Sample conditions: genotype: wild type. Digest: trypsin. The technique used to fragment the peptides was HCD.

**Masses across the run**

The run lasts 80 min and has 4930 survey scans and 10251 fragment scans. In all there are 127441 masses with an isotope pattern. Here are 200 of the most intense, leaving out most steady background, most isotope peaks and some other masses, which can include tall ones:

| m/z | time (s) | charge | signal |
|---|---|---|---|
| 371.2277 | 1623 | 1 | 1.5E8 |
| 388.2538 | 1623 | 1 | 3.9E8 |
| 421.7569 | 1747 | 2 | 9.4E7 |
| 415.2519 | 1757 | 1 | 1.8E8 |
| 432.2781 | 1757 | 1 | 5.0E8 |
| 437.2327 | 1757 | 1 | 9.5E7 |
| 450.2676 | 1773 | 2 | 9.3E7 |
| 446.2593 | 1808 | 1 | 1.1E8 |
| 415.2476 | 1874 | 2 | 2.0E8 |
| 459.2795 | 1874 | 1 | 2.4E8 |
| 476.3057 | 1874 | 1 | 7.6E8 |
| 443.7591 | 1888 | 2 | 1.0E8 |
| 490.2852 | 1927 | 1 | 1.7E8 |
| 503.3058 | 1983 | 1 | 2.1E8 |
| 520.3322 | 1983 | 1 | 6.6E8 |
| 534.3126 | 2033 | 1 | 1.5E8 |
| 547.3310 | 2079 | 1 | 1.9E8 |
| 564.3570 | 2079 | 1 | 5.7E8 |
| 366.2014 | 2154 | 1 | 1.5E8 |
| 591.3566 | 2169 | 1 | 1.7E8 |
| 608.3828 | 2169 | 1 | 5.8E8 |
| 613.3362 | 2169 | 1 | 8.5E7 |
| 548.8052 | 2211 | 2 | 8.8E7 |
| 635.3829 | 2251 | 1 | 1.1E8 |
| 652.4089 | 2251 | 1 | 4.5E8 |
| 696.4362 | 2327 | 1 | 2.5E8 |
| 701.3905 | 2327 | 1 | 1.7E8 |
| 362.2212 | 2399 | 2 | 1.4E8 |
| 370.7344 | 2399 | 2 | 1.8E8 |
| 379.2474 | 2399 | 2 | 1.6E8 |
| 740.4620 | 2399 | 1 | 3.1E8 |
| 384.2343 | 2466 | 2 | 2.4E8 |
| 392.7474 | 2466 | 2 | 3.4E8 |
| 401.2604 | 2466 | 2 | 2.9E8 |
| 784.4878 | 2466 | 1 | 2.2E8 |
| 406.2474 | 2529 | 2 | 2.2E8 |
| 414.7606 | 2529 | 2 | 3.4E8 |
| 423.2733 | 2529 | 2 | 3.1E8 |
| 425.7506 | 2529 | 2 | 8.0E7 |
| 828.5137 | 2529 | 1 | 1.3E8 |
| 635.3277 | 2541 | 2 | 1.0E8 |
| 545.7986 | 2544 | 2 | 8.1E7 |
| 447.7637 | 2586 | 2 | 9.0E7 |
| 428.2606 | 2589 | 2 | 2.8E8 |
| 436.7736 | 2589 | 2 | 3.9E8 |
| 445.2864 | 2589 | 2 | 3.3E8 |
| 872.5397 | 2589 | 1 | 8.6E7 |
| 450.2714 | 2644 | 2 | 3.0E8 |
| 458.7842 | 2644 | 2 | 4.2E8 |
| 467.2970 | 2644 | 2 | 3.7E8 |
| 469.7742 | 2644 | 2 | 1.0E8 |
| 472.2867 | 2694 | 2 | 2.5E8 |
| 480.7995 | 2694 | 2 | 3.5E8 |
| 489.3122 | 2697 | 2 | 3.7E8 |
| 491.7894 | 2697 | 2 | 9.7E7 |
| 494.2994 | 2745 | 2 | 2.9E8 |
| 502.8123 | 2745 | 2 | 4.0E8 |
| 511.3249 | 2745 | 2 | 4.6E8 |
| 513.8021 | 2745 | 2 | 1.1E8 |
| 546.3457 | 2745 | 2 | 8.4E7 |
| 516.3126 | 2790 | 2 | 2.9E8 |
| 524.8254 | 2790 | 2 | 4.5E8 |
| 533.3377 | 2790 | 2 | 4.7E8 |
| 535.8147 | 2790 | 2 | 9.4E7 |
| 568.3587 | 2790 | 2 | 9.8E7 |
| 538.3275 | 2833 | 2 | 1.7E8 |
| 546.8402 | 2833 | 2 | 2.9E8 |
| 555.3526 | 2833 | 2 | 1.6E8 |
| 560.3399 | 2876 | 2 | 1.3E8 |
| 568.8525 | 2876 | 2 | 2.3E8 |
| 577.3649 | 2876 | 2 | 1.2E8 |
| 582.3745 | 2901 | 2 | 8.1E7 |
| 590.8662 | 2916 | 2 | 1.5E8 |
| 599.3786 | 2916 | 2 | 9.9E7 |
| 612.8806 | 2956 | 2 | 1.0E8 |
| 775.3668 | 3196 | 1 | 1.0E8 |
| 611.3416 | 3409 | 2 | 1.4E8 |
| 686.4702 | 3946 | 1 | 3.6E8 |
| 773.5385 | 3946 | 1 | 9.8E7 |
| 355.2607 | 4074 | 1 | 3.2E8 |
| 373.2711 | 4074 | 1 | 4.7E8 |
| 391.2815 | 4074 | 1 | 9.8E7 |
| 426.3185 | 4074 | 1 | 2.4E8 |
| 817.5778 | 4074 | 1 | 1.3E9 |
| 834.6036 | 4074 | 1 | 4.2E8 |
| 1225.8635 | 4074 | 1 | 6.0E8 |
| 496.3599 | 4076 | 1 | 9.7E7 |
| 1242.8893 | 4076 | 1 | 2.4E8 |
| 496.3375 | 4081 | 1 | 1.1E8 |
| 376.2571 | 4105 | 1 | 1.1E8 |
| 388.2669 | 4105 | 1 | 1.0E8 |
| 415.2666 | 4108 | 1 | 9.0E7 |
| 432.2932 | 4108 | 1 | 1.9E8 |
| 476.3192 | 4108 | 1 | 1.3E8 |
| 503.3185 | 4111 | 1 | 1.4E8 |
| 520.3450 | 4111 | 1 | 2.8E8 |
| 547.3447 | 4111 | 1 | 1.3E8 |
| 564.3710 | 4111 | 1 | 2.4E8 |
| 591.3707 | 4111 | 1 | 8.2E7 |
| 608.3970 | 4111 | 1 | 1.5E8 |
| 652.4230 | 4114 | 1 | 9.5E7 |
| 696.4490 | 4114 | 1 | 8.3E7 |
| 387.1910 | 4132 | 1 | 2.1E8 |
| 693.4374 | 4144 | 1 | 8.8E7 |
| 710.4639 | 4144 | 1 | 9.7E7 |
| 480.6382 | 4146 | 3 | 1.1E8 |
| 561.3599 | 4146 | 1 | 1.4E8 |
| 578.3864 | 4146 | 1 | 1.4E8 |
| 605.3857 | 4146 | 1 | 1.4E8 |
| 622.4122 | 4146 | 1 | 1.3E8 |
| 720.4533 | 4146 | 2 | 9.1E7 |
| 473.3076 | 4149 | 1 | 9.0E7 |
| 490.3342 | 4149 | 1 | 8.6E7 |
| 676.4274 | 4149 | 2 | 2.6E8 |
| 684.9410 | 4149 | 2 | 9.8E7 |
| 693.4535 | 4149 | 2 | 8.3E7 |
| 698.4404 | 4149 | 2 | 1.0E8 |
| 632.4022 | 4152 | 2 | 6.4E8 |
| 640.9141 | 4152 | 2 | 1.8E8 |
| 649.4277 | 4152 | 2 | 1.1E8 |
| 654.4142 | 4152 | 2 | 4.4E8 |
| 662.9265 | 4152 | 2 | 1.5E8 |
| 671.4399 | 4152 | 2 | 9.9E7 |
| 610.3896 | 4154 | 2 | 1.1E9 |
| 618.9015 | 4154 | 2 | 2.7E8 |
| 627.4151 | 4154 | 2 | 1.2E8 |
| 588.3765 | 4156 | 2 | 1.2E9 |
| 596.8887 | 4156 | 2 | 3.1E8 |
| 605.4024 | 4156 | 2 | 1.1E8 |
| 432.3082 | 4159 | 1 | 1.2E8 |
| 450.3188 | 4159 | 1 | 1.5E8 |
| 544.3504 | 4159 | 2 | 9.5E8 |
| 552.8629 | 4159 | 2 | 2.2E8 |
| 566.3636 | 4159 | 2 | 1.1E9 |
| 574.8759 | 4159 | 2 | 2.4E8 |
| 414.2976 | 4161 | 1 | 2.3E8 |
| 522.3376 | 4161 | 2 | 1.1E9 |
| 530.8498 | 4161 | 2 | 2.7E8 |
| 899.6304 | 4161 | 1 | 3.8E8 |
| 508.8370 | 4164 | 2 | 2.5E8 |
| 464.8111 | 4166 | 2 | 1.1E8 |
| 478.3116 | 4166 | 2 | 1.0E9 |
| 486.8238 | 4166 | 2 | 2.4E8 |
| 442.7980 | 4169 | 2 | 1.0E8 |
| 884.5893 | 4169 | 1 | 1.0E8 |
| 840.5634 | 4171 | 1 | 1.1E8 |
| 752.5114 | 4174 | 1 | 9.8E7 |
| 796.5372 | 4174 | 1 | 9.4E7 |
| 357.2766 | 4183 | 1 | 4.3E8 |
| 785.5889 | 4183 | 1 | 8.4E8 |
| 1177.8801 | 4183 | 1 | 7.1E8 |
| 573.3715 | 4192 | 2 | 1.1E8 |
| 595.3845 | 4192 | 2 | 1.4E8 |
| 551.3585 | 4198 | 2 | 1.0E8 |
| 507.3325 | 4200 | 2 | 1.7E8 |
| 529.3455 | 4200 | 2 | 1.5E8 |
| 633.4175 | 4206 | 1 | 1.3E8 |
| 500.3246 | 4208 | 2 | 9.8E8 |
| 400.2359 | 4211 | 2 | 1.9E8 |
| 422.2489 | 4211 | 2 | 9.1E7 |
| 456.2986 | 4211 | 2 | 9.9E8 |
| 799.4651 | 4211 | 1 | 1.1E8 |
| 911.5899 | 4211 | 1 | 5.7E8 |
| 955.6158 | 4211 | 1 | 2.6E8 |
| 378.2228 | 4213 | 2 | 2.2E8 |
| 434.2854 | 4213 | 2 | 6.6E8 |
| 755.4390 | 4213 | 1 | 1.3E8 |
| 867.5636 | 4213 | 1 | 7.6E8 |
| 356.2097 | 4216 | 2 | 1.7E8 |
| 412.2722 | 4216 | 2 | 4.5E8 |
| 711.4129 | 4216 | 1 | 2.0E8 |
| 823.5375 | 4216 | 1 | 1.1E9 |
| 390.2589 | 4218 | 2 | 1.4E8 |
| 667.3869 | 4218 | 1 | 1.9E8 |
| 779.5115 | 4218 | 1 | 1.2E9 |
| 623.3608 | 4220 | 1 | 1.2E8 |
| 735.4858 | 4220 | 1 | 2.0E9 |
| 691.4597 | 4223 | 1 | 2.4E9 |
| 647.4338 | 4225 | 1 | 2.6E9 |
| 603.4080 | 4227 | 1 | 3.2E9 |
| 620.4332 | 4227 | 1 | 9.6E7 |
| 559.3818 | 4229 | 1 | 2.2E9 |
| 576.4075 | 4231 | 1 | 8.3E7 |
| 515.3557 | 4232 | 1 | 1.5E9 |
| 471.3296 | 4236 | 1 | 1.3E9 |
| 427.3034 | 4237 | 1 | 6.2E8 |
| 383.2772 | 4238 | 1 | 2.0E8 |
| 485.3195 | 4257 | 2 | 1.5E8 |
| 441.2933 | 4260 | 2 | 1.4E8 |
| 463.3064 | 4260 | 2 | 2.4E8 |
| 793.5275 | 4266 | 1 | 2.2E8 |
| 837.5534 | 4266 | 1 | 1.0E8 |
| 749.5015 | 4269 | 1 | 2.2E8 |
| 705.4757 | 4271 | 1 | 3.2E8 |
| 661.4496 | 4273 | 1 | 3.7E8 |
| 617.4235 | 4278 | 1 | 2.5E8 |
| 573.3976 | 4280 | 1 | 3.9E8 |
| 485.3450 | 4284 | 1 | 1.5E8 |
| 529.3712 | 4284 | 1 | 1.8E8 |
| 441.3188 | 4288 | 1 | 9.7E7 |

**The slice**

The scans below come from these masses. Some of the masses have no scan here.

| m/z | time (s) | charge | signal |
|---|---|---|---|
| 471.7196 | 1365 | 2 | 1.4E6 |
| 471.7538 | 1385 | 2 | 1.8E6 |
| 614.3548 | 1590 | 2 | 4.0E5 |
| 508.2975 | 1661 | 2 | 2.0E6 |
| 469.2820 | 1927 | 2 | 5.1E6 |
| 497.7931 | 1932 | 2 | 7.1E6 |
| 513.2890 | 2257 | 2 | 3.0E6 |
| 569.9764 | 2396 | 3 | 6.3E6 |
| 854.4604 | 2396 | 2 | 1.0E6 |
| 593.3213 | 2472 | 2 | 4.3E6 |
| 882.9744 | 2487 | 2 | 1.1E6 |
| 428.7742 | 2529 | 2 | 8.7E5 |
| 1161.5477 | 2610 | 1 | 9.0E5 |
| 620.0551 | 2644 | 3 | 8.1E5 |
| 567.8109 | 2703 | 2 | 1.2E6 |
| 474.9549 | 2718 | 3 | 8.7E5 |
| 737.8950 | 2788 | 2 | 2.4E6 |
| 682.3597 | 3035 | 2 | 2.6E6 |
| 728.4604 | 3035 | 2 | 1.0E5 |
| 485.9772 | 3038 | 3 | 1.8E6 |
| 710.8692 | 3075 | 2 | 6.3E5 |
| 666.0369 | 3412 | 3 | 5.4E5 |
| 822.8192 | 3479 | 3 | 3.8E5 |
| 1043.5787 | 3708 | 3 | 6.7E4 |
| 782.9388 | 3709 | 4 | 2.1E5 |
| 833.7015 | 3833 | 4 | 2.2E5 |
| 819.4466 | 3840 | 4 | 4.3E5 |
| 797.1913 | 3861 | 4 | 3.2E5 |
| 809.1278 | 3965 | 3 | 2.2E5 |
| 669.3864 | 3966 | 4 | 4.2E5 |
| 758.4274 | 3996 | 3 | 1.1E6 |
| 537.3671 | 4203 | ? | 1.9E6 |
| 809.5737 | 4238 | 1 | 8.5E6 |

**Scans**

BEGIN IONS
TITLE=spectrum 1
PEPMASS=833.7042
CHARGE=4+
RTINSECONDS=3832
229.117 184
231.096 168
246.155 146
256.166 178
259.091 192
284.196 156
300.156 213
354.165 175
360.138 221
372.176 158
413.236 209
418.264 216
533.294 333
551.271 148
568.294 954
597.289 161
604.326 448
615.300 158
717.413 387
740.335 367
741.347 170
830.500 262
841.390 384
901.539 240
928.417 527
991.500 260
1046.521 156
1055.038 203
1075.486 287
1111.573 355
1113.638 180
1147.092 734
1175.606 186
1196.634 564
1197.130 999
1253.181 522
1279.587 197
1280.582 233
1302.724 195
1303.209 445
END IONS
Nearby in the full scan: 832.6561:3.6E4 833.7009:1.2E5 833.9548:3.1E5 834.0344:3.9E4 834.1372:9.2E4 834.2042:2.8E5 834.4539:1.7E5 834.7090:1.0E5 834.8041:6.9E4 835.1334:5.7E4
Assignment: LAATEEIVIVAIQYRLGVLGFFSTGDQH[Carbamidomethyl]AR (favoured, 70%)
Fragment annotation:
int(TE): 231.096
y2: 246.155
b3: 256.166
int(EE): 259.091
int(IVA): 284.196
int(EEI-18): 354.165
int(TEE): 360.138
int(EEI): 372.176
y4-17: 551.271
y4: 568.294
b6-18: 597.289
b6: 615.300
y6: 740.335
y7: 841.390
y8: 928.417
y18-17^2: 1046.521
y18^2: 1055.038
y9: 1075.486
y19^2: 1111.573
y20^2: 1147.092
y21^2: 1196.634
y21^2 isotope: 1197.130
y22^2: 1253.181
y11: 1279.587
y11 isotope: 1280.582
y23^2: 1302.724

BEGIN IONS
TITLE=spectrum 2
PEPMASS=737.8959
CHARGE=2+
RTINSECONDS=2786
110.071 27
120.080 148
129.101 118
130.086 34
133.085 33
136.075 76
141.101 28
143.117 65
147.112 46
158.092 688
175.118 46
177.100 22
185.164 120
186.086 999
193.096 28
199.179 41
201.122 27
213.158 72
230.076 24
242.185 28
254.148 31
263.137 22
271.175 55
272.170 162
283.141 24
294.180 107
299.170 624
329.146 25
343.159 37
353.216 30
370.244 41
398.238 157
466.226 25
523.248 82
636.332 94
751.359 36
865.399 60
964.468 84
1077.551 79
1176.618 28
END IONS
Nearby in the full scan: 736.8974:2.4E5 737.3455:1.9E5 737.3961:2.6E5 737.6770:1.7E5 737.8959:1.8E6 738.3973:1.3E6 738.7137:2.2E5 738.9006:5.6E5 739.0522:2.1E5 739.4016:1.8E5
Assignment: [Carbamidomethyl]-GALVIVNDLGGDFK (favoured, 75%)
Fragment annotation:
immonium F: 120.080
y1-18: 129.101
y1-17: 130.086
y1: 147.112
a2: 158.092
int(LV-28): 185.164
b2: 186.086
int(LV): 213.158
int(ND): 230.076
a3: 271.175
y2: 294.180
b3: 299.170
int(VND): 329.146
int(NDL): 343.159
a4: 370.244
b4: 398.238
y4: 466.226
y5: 523.248
y6: 636.332
y7: 751.359
y8: 865.399
y9: 964.468
y10: 1077.551
y11: 1176.618

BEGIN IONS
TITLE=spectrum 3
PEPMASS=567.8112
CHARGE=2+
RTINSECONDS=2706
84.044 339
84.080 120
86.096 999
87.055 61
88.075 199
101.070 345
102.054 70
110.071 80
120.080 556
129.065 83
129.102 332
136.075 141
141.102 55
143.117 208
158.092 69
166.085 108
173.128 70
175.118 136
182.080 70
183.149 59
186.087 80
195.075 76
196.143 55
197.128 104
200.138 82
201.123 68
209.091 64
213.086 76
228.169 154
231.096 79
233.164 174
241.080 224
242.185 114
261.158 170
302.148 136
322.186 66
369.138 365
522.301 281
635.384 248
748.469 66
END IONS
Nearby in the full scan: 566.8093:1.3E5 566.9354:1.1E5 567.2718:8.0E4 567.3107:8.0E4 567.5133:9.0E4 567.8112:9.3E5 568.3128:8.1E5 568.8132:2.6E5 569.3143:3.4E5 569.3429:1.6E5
Assignment: EEQIISLFR (secure, 99%)
Fragment annotation:
immonium E-18: 84.044
immonium L/I: 86.096
immonium Q: 101.070
a1: 102.054
immonium F: 120.080
y1-17: 158.092
int(IS-28): 173.128
y1: 175.118
int(IS): 201.123
a2: 231.096
int(LF-28): 233.164
b2-18: 241.080
int(LF): 261.158
y2: 322.186
b3-18: 369.138
y4: 522.301
y5: 635.384
y6: 748.469

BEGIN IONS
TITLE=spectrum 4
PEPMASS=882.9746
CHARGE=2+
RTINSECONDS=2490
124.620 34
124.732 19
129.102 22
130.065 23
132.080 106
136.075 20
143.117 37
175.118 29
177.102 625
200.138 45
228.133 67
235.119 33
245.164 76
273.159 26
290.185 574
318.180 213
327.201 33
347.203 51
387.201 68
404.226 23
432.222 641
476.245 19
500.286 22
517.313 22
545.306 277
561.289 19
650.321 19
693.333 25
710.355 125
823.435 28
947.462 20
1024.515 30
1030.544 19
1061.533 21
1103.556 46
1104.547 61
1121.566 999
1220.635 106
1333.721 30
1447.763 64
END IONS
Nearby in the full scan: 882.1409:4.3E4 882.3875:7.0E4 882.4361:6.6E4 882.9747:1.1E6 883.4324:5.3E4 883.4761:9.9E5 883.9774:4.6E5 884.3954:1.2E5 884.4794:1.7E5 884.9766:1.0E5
Assignment: [Carbamidomethyl]-FINLVPSNLPHEATR (favoured, 70%)
Fragment annotation:
y1: 175.118
a1: 177.102
int(IN-28): 200.138
int(IN): 228.133
int(PH): 235.119
a2: 290.185
b2: 318.180
int(NLV): 327.201
y3: 347.203
a3: 404.226
b3: 432.222
y4: 476.245
a4: 517.313
b4: 545.306
y10^2: 561.289
y6-17: 693.333
y6: 710.355
y7: 823.435
y9: 1024.515
y10-18: 1103.556
y10-17: 1104.547
y10: 1121.566
y11: 1220.635
y12: 1333.721
y13: 1447.763

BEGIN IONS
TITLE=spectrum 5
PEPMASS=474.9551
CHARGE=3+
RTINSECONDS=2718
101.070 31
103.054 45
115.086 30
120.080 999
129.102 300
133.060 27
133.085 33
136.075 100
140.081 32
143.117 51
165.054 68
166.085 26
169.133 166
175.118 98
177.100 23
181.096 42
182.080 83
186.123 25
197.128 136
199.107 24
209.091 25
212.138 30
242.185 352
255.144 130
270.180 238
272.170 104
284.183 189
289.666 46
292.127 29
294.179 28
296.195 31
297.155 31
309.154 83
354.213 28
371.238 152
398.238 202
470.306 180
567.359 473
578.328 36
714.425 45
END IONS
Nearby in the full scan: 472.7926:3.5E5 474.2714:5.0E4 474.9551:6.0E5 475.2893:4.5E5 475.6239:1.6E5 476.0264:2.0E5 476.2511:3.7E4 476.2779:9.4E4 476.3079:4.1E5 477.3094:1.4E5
Assignment: [Carbamidomethyl]-VLQPTIFPVVPR (favoured, 70%)
Fragment annotation:
immonium Q: 101.070
immonium F: 120.080
a1: 129.102
int(PV-28): 169.133
y1: 175.118
int(PT-18): 181.096
y3^2: 186.123
int(PV): 197.128
int(PT): 199.107
a2: 242.185
y2-17: 255.144
b2: 270.180
y2: 272.170
y5^2: 284.183
int(PVV): 296.195
y3-17: 354.213
y3: 371.238
b3: 398.238
y4: 470.306
y5: 567.359
b5-18: 578.328
y6: 714.425

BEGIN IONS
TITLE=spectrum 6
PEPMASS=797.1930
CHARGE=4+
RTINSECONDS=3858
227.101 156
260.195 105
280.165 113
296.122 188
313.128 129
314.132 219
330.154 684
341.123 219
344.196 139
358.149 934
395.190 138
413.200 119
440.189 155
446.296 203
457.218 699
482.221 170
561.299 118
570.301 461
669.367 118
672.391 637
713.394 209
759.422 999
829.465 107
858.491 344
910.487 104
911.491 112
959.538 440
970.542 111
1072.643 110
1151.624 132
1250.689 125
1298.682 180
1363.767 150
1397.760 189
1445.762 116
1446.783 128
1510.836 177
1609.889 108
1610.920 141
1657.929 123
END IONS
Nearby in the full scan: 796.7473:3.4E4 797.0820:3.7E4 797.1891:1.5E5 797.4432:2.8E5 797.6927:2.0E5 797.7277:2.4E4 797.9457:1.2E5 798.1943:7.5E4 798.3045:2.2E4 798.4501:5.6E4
Assignment: [Carbamidomethyl]-NWVLVEKARVYYIAGFFLTVSPESVLK (uncertain, 40%)
Fragment annotation:
int(PE): 227.101
y2: 260.195
int(SPE-18): 296.122
int(SPE): 314.132
a2: 330.154
b2-17: 341.123
b2: 358.149
int(VSPE): 413.200
b3-17: 440.189
y4: 446.296
b3: 457.218
b4: 570.301
b5: 669.367
y6: 672.391
y7: 759.422
y8: 858.491
b15^2: 910.487
y9: 959.538
b11-18: 1397.760

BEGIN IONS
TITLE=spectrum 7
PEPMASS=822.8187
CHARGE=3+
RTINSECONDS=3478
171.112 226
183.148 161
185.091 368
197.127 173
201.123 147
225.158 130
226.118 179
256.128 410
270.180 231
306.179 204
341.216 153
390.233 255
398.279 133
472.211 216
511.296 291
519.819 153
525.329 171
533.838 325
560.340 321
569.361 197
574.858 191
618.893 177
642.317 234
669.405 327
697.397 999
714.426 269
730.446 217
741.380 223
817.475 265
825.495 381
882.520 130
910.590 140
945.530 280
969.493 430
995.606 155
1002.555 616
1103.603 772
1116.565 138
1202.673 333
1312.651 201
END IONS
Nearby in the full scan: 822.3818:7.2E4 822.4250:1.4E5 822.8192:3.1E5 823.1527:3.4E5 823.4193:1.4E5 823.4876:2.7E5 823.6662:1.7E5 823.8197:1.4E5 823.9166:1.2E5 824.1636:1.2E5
Assignment: [Acetyl]-AAAVRSVKGLVAVVTGGASGLGLATAK (secure, 99%)
Fragment annotation:
int(AV): 171.112
b2: 185.091
y2-17: 201.123
b3: 256.128
int(GLV): 270.180
int(GLVA): 341.216
y4: 390.233
b5: 511.296
y6: 560.340
a7: 669.405
b7: 697.397
y8: 730.446
y9: 817.475
b8: 825.495
b9: 882.520
y11: 945.530
b10: 995.606
y12: 1002.555
y13: 1103.603
y14: 1202.673

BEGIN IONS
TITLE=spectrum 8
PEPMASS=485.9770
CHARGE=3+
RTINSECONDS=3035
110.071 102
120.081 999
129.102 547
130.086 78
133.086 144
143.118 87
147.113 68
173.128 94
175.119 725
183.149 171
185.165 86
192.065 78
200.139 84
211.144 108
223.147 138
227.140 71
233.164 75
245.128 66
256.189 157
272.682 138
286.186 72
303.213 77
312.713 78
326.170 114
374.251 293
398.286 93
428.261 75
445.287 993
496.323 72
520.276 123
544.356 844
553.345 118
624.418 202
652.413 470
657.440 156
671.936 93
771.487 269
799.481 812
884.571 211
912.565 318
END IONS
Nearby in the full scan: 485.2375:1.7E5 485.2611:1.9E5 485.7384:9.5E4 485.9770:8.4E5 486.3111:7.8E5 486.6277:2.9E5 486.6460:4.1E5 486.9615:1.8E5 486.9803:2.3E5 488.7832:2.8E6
Assignment: [Acetyl]-ALLRGVFIVAAKR (secure, 99%)
Fragment annotation:
immonium F: 120.081
y1: 175.119
int(AK): 200.139
y4^2: 223.147
b2: 227.140
y5^2: 272.682
y2-17: 286.186
y2: 303.213
y3: 374.251
y4-17: 428.261
y4: 445.287
b4: 496.323
y5: 544.356
b5: 553.345
a6: 624.418
b6: 652.413
y6: 657.440
y12^2: 671.936
a7: 771.487
b7: 799.481
a8: 884.571
b8: 912.565

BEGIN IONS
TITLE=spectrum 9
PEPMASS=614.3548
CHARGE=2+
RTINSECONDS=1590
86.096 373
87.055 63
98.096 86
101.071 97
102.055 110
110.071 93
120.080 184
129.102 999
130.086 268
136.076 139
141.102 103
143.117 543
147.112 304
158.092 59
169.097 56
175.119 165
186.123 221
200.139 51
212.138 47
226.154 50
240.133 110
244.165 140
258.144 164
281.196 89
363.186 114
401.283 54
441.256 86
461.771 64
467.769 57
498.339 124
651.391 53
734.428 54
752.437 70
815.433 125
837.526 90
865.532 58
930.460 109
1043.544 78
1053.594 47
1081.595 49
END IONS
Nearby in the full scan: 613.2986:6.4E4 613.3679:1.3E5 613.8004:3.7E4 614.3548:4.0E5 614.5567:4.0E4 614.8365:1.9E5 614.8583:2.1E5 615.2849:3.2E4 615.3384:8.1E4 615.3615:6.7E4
Assignment: [Carbamidomethyl]-LNRPLTLSEK (uncertain, 55%)
Fragment annotation:
immonium L/I: 86.096
immonium N: 87.055
immonium E: 102.055
y1-18: 129.102
y1-17: 130.086
a1: 143.117
y1: 147.112
y2-18: 258.144
y3: 363.186
b3: 441.256
b5: 651.391
b6-18: 734.428
b6: 752.437
b9: 1081.595

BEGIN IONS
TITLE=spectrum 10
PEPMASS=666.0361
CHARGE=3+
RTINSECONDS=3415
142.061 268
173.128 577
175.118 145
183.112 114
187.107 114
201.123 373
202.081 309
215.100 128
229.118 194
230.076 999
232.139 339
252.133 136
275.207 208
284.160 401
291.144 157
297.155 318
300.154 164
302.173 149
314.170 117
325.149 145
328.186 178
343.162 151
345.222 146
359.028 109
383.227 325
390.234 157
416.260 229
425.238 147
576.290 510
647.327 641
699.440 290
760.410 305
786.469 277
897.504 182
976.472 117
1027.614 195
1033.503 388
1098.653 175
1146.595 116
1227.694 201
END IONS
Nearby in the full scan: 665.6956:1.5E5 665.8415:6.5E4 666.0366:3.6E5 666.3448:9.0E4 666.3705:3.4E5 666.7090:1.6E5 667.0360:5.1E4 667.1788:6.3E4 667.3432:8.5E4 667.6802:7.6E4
Assignment: [Carbamidomethyl]-DGLLDVVEALQSPLVDKK (favoured, 65%); alternatively D[Carbamidomethyl]GLLDVVEALQSPLVDKK (outside chance, 5%)
Fragment annotation for the leading candidate:
y3-17^2: 187.107
a2: 202.081
b2: 230.076
y2: 275.207
int(VEA): 300.154
int(DVV): 314.170
b3-18: 325.149
int(LDV): 328.186
b3: 343.162
y3: 390.234
int(PLVD): 425.238
y6: 699.440
y7: 786.469
y8-17: 897.504
y9: 1027.614
y10: 1098.653
y11: 1227.694

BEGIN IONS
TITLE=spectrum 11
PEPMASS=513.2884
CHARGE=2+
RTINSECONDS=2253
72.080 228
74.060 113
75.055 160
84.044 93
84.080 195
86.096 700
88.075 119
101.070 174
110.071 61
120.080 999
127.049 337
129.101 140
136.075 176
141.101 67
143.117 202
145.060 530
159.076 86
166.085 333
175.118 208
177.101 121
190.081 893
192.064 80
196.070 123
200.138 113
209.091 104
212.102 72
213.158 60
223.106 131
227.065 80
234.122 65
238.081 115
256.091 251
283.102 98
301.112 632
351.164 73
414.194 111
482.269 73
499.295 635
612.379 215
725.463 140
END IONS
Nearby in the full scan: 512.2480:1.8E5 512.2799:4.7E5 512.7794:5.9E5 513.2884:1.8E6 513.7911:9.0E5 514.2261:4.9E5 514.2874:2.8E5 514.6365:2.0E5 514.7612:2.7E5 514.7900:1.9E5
Assignment: [Carbamidomethyl]-DQLLPNLR (favoured, 65%)
Fragment annotation:
immonium Q-17: 84.044
immonium L/I: 86.096
immonium Q: 101.070
a1: 145.060
y1: 175.118
b2-18: 283.102
b2: 301.112
b3: 414.194
y4-17: 482.269
y4: 499.295
y5: 612.379
y6: 725.463

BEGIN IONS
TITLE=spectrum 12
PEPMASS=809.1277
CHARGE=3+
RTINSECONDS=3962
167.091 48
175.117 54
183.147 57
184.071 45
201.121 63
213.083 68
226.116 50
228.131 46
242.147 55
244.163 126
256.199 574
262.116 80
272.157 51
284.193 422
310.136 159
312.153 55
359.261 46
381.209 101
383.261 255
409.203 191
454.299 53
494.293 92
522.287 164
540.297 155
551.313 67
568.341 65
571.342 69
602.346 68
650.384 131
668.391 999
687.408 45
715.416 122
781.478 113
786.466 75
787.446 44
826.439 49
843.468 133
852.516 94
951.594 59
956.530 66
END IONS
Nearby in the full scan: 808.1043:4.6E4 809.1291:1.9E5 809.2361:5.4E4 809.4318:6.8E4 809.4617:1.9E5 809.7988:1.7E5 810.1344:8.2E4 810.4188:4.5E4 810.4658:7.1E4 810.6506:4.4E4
Assignment: [Carbamidomethyl]-ILVAGGFAGIFNWAVAIPPDVLK (favoured, 70%)
Fragment annotation:
int(VAG): 228.131
int(AGI): 242.147
a2: 256.199
int(FN): 262.116
b2: 284.193
int(PPD): 310.136
int(PDV): 312.153
y3: 359.261
b3: 383.261
int(PPDV): 409.203
b4: 454.299
int(PPDVL): 522.287
b6: 568.341
y5: 571.342
y6-18: 650.384
y6: 668.391
b7: 715.416
y7: 781.478
b8: 786.466
b9: 843.468
y8: 852.516
y9: 951.594

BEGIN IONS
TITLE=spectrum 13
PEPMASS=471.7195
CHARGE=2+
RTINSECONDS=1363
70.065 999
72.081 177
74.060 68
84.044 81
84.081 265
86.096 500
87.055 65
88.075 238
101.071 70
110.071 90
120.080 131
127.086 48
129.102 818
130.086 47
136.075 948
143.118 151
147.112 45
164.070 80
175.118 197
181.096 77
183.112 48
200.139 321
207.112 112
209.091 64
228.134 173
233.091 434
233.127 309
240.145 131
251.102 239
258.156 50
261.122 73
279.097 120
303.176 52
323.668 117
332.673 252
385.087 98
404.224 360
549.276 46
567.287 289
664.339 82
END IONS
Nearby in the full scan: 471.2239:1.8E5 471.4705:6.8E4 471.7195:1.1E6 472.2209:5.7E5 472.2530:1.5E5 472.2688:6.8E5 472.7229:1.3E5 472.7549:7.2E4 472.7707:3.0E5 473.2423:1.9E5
Assignment: YDPYTQR (secure, 98%)
Fragment annotation:
immonium P: 70.065
immonium T: 74.060
immonium Q-17: 84.044
immonium Q: 101.071
immonium Y: 136.075
y1: 175.118
int(PY-28): 233.127
a2: 251.102
int(PY): 261.122
b2: 279.097
y2: 303.176
y5-18^2: 323.668
y5^2: 332.673
y3: 404.224
y4-18: 549.276
y4: 567.287
y5: 664.339

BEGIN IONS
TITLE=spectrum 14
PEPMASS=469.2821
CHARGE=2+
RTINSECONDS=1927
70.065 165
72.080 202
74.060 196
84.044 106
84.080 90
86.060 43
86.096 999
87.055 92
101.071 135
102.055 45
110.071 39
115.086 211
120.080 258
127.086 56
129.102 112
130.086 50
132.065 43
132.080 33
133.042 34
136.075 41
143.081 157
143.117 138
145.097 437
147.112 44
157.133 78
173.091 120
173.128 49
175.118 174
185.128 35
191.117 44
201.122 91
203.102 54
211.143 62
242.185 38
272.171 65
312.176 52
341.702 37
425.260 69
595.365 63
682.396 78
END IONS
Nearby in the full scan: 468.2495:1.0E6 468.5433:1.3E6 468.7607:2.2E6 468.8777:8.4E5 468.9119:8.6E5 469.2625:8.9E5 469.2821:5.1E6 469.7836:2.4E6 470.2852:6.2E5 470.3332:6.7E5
Assignment: AALSGLLHR (secure, 99%)
Fragment annotation:
immonium L/I: 86.096
immonium H: 110.071
a2: 115.086
b2: 143.081
y1: 175.118
y2: 312.176
y6^2: 341.702
y3: 425.260
y5: 595.365
y6: 682.396

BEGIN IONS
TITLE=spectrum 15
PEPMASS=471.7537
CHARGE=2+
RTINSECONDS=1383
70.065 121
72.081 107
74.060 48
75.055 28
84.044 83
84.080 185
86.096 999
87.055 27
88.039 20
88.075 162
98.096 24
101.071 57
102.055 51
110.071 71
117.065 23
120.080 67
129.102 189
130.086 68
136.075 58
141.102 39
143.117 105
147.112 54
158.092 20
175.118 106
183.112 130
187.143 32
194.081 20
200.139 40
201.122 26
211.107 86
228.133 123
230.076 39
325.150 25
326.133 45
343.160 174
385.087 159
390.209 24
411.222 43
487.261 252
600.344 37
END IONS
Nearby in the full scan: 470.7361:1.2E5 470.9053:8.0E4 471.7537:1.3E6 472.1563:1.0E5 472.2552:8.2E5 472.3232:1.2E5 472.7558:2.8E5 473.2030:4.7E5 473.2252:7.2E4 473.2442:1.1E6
Assignment: LNDLPSQR (secure, 98%)
Fragment annotation:
immonium P: 70.065
immonium Q-17: 84.044
immonium L/I: 86.096
immonium N: 87.055
immonium D: 88.039
immonium Q: 101.071
y1-17: 158.092
y1: 175.118
a2: 200.139
b2-17: 211.107
b2: 228.133
int(ND): 230.076
b3-18: 325.150
b3-17: 326.133
b3: 343.160
y3: 390.209
y4: 487.261
y5: 600.344

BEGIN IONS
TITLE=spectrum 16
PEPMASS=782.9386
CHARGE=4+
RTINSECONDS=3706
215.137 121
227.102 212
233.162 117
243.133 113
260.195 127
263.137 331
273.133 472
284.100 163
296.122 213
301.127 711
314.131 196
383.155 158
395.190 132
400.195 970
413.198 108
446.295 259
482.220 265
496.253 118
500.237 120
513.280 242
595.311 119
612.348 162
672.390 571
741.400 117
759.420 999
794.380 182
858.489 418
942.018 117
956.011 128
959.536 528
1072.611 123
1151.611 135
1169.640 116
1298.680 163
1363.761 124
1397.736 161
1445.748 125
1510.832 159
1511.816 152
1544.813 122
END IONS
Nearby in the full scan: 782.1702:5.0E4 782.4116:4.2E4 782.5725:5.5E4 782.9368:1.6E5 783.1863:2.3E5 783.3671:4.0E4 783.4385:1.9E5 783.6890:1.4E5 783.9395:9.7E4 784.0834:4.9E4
Assignment: NWVLVEKARVYYIAGFFLTVSPESVLK (probable, 90%)
Fragment annotation:
y4-17^2: 215.137
int(PE): 227.102
y2: 260.195
int(VY): 263.137
a2: 273.133
b2-17: 284.100
int(SPE-18): 296.122
b2: 301.127
int(SPE): 314.131
b3: 400.195
int(VSPE): 413.198
y4: 446.295
b4-17: 496.253
b4: 513.280
b5: 612.348
y6: 672.390
y7: 759.420
y8: 858.489
y9: 959.536
y10: 1072.611

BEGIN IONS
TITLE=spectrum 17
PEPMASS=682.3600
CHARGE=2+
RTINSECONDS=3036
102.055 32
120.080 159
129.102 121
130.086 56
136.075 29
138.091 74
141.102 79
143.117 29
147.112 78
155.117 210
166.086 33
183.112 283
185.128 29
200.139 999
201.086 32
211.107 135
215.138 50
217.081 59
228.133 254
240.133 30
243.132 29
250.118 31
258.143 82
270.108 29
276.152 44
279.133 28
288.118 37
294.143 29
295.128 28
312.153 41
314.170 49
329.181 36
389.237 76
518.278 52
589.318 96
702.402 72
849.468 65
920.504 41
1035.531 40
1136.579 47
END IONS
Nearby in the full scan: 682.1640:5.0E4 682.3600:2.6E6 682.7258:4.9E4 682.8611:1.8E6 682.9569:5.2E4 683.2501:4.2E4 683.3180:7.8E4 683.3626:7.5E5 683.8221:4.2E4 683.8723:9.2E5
Assignment: NLTDAFLAEIEK (secure, 99%)
Fragment annotation:
immonium E: 102.055
immonium F: 120.080
y1-18: 129.102
y1-17: 130.086
y1: 147.112
int(LA): 185.128
a2: 200.139
int(AE): 201.086
b2-17: 211.107
int(LT): 215.138
int(TD): 217.081
b2: 228.133
int(EI): 243.132
y2-18: 258.143
int(TDA-18): 270.108
y2: 276.152
int(TDA): 288.118
b3-17: 312.153
int(LAE): 314.170
b3: 329.181
y3: 389.237
y4: 518.278
y5: 589.318
y6: 702.402
y7: 849.468
y8: 920.504
y9: 1035.531
y10: 1136.579

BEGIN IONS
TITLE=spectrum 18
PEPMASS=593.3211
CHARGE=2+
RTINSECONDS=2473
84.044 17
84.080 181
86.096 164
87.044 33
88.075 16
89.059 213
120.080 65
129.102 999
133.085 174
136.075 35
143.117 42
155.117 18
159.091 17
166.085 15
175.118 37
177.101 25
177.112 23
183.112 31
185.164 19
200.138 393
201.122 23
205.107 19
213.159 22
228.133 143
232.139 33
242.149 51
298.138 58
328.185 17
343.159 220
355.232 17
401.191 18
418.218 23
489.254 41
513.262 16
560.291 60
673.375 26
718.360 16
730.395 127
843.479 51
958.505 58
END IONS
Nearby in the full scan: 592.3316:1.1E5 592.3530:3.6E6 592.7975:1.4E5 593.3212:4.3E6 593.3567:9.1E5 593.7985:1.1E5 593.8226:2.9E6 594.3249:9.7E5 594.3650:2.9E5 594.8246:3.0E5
Assignment: [Carbamidomethyl]-VADIGLAAWGR (favoured, 70%)
Fragment annotation:
immonium L/I: 86.096
a1: 129.102
immonium W: 159.091
y1: 175.118
a2: 200.138
b2: 228.133
y2: 232.139
int(GLA): 242.149
b3: 343.159
int(IGLA): 355.232
y3-17: 401.191
y3: 418.218
y4: 489.254
b5: 513.262
y5: 560.291
y6: 673.375
y7: 730.395
y8: 843.479
y9: 958.505

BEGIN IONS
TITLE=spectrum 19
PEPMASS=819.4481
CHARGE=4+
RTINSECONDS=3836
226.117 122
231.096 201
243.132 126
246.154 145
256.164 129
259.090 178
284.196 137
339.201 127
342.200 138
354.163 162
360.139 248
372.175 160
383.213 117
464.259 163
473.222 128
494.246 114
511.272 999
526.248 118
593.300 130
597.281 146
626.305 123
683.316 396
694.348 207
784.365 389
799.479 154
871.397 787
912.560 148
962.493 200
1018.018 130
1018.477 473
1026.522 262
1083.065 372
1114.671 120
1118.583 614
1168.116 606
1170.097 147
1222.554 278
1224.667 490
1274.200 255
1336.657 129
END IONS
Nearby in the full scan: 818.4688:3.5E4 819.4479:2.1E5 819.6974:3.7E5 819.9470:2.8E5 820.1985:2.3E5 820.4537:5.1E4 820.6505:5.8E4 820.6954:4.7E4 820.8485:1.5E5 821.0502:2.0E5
Assignment: LAATEEIVIVAIQYRLGVLGFFSTGDQHAR (secure, 99%)
Fragment annotation:
int(TE): 231.096
int(EI): 243.132
y2: 246.154
b3: 256.164
int(EE): 259.090
int(IVA): 284.196
b4-18: 339.201
int(EIV): 342.200
int(EEI-18): 354.163
int(TEE): 360.139
int(EEI): 372.175
y3: 383.213
int(TEEI): 473.222
y4-17: 494.246
y4: 511.272
b6-18: 597.281
y5: 626.305
y6: 683.316
y7: 784.365
y8: 871.397
y17^2: 962.493
y18-17^2: 1018.018
y9: 1018.477
y18^2: 1026.522
y19^2: 1083.065
y20^2: 1118.583
y21^2: 1168.116
y11: 1222.554
y22^2: 1224.667
y23^2: 1274.200

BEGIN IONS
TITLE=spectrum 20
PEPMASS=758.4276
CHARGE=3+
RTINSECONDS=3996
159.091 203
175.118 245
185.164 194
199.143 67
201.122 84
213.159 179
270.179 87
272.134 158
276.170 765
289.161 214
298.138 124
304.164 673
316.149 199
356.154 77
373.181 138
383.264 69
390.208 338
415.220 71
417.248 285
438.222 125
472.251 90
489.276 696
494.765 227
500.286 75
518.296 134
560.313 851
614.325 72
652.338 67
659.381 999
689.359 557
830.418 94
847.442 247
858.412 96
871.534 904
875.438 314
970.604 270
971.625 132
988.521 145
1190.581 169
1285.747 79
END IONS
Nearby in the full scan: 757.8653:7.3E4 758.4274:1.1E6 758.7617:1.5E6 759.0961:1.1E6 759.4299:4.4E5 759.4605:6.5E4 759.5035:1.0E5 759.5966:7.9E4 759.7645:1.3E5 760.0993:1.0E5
Assignment: [Carbamidomethyl]-VFITNGWLSDLVIVVAVTNR (favoured, 70%)
Fragment annotation:
immonium W: 159.091
y1: 175.118
int(LV-28): 185.164
int(VV): 199.143
int(LS): 201.122
int(LV): 213.159
int(VVA): 270.179
y2-17: 272.134
a2: 276.170
y2: 289.161
int(LSD-18): 298.138
b2: 304.164
int(LSD): 316.149
y3-17: 373.181
int(IVVA): 383.264
y3: 390.208
int(SDLV): 415.220
b3: 417.248
y4-17: 472.251
y4: 489.276
b4-18: 500.286
b4: 518.296
y5: 560.313
b5-18: 614.325
y6: 659.381
b6: 689.359
a7: 847.442
b7-17: 858.412
y8: 871.534
b7: 875.438
y9: 970.604
b8: 988.521
b10: 1190.581
y12: 1285.747

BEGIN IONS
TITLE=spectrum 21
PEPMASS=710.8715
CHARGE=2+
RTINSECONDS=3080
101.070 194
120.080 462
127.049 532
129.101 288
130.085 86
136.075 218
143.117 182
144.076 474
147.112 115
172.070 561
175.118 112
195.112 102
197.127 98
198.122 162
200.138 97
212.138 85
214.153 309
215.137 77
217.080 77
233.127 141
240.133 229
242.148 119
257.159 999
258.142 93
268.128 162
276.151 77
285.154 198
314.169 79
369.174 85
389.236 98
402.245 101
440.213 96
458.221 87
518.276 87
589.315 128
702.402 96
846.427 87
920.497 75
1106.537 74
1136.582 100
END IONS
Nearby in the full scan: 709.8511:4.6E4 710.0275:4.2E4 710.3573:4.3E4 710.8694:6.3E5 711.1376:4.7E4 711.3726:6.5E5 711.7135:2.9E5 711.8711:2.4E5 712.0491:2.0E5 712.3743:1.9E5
Relative to scan 17, this peptide measures about 57.02 Da heavier. Shared peaks include that scan's y1, y2, y3, y4, y5, y6, y8 and y10. Moved by the same mass: that scan's b2 to 285.154.
Assignment: [Carbamidomethyl]-NLTDAFLAEIEK (probable, 85%)
Fragment annotation:
immonium F: 120.080
y1-18: 129.101
y1-17: 130.085
a1: 144.076
y1: 147.112
b1: 172.070
int(LT-18): 197.127
int(LT): 215.137
int(TD): 217.080
a2: 257.159
y2-18: 258.142
b2-17: 268.128
y2: 276.151
b2: 285.154
int(LAE): 314.169
b3-17: 369.174
y3: 389.236
y4: 518.276
y5: 589.315
y6: 702.402
y8: 920.497
y10: 1136.582

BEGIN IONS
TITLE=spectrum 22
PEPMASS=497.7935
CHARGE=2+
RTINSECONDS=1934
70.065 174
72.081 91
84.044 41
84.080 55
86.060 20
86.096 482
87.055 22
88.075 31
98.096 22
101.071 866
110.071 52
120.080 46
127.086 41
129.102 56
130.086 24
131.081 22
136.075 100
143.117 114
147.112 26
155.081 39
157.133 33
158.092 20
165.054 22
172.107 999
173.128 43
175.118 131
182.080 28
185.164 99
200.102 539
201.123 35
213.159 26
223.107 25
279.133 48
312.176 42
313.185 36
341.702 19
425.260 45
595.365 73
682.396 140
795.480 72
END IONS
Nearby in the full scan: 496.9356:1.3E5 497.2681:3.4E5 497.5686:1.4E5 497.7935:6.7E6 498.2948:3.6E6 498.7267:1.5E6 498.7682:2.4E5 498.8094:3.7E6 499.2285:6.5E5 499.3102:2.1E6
Against scan 14, this peptide measures about 57.02 Da heavier. Shared peaks include that scan's y1, y2, y3, y5, y6 and y6^2. Shifted by that mass: that scan's b2 to 200.102.
Assignment: [Carbamidomethyl]-AALSGLLHR (favoured, 65%)
Fragment annotation:
immonium L/I: 86.096
a1: 101.071
immonium H: 110.071
y1-17: 158.092
a2: 172.107
int(LS-28): 173.128
y1: 175.118
b2: 200.102
int(LS): 201.123
y2: 312.176
b3: 313.185
y6^2: 341.702
y3: 425.260
y5: 595.365
y6: 682.396
y7: 795.480

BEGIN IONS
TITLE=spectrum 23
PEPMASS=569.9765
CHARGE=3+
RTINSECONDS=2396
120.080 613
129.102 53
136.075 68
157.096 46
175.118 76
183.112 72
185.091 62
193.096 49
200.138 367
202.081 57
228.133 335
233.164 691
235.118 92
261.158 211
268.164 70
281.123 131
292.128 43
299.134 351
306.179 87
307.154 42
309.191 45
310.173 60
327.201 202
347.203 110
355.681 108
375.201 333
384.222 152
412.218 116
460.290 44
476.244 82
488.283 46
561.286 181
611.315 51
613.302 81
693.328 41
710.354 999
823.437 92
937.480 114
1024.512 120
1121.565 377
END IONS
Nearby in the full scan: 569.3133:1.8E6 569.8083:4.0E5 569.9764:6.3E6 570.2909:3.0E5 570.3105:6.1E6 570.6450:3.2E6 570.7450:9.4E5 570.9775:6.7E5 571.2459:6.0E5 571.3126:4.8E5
Assignment: FINLVPSNLPHEATR (secure, 99%)
Fragment annotation:
immonium F: 120.080
int(PS-28): 157.096
y1: 175.118
int(PS): 185.091
int(IN-28): 200.138
int(SN): 202.081
int(IN): 228.133
a2: 233.164
int(PH): 235.118
b2: 261.158
int(PSN-18): 281.123
int(PSN): 299.134
y5^2: 307.154
int(NLV): 327.201
y3: 347.203
y6^2: 355.681
b3: 375.201
int(PSNL): 412.218
a4: 460.290
y4: 476.244
b4: 488.283
y10^2: 561.286
y5: 613.302
y6-17: 693.328
y6: 710.354
y7: 823.437
y8: 937.480
y9: 1024.512
y10: 1121.565

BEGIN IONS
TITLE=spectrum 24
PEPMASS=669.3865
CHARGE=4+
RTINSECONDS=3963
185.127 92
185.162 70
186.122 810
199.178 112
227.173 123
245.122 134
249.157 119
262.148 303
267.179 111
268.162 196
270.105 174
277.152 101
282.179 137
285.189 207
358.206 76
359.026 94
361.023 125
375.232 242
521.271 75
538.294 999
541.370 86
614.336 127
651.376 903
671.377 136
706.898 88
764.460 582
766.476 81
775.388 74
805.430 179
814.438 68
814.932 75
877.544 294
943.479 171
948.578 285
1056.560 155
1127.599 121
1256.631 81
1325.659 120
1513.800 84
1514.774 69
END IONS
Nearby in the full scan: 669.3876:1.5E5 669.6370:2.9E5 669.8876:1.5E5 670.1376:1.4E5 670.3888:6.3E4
Assignment: [Carbamidomethyl]-KVPALKDGDFVLAESVAILLYLSR (uncertain, 40%)
Fragment annotation:
int(AL): 185.127
b1: 186.122
int(IL-28): 199.178
int(IL): 227.173
y2-17: 245.122
int(LY-28): 249.157
y2: 262.148
b2-18: 267.179
b2-17: 268.162
int(LY): 277.152
int(PAL): 282.179
b2: 285.189
y3-17: 358.206
y3: 375.232
y4-17: 521.271
y4: 538.294
b11^2: 614.336
y5: 651.376
y6: 764.460
b15-18^2: 805.430
b15^2: 814.438
y7: 877.544
y8: 948.578

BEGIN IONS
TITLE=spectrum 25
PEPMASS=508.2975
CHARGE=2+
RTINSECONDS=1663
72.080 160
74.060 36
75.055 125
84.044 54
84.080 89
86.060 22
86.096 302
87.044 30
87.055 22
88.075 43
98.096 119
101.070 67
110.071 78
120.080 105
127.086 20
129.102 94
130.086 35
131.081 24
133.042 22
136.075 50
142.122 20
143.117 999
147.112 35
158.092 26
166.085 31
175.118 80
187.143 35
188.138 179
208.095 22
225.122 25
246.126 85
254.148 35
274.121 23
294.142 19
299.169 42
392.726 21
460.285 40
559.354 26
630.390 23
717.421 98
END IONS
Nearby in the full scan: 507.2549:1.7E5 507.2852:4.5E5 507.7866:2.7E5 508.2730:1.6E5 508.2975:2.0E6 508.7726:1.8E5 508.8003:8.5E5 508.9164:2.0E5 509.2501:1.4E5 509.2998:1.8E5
Assignment: [Carbamidomethyl]-IQSAVATLR (favoured, 75%)
Fragment annotation:
immonium V: 72.080
immonium T: 74.060
immonium Q-17: 84.044
immonium L/I: 86.096
immonium Q: 101.070
a1: 143.117
y1-17: 158.092
y1: 175.118
b2: 299.169
y4: 460.285
y5: 559.354
y6: 630.390
y7: 717.421

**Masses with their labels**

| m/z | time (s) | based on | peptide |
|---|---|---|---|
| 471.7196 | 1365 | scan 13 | YDPYTQR |
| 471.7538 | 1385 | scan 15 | LNDLPSQR |
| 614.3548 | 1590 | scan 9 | [Carbamidomethyl]-LNRPLTLSEK (uncertain) |
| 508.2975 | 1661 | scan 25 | [Carbamidomethyl]-IQSAVATLR (uncertain) |
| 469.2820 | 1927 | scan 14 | AALSGLLHR |
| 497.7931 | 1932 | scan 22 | [Carbamidomethyl]-AALSGLLHR (uncertain) |
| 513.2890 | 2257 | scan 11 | [Carbamidomethyl]-DQLLPNLR (uncertain) |
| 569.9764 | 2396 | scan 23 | FINLVPSNLPHEATR |
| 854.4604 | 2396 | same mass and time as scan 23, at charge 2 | FINLVPSNLPHEATR |
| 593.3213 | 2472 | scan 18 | [Carbamidomethyl]-VADIGLAAWGR (uncertain) |
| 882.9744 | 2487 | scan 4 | [Carbamidomethyl]-FINLVPSNLPHEATR (uncertain) |
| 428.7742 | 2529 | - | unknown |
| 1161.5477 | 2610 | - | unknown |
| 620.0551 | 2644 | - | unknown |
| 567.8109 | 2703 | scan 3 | EEQIISLFR |
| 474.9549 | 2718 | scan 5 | [Carbamidomethyl]-VLQPTIFPVVPR (uncertain) |
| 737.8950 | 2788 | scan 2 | [Carbamidomethyl]-GALVIVNDLGGDFK (uncertain) |
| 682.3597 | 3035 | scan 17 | NLTDAFLAEIEK |
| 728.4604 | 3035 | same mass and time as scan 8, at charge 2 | [Acetyl]-ALLRGVFIVAAKR |
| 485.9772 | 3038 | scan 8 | [Acetyl]-ALLRGVFIVAAKR |
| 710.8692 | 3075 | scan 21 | [Carbamidomethyl]-NLTDAFLAEIEK |
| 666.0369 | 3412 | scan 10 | [Carbamidomethyl]-DGLLDVVEALQSPLVDKK (uncertain) |
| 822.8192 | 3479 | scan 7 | [Acetyl]-AAAVRSVKGLVAVVTGGASGLGLATAK |
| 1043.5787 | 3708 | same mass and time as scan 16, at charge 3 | NWVLVEKARVYYIAGFFLTVSPESVLK |
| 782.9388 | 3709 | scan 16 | NWVLVEKARVYYIAGFFLTVSPESVLK |
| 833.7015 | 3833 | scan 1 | LAATEEIVIVAIQYRLGVLGFFSTGDQH[Carbamidomethyl]AR (uncertain) |
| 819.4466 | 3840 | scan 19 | LAATEEIVIVAIQYRLGVLGFFSTGDQHAR |
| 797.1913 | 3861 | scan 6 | [Carbamidomethyl]-NWVLVEKARVYYIAGFFLTVSPESVLK (only a guess) |
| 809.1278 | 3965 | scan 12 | [Carbamidomethyl]-ILVAGGFAGIFNWAVAIPPDVLK (uncertain) |
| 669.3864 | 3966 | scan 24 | [Carbamidomethyl]-KVPALKDGDFVLAESVAILLYLSR (only a guess) |
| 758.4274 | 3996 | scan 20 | [Carbamidomethyl]-VFITNGWLSDLVIVVAVTNR (uncertain) |
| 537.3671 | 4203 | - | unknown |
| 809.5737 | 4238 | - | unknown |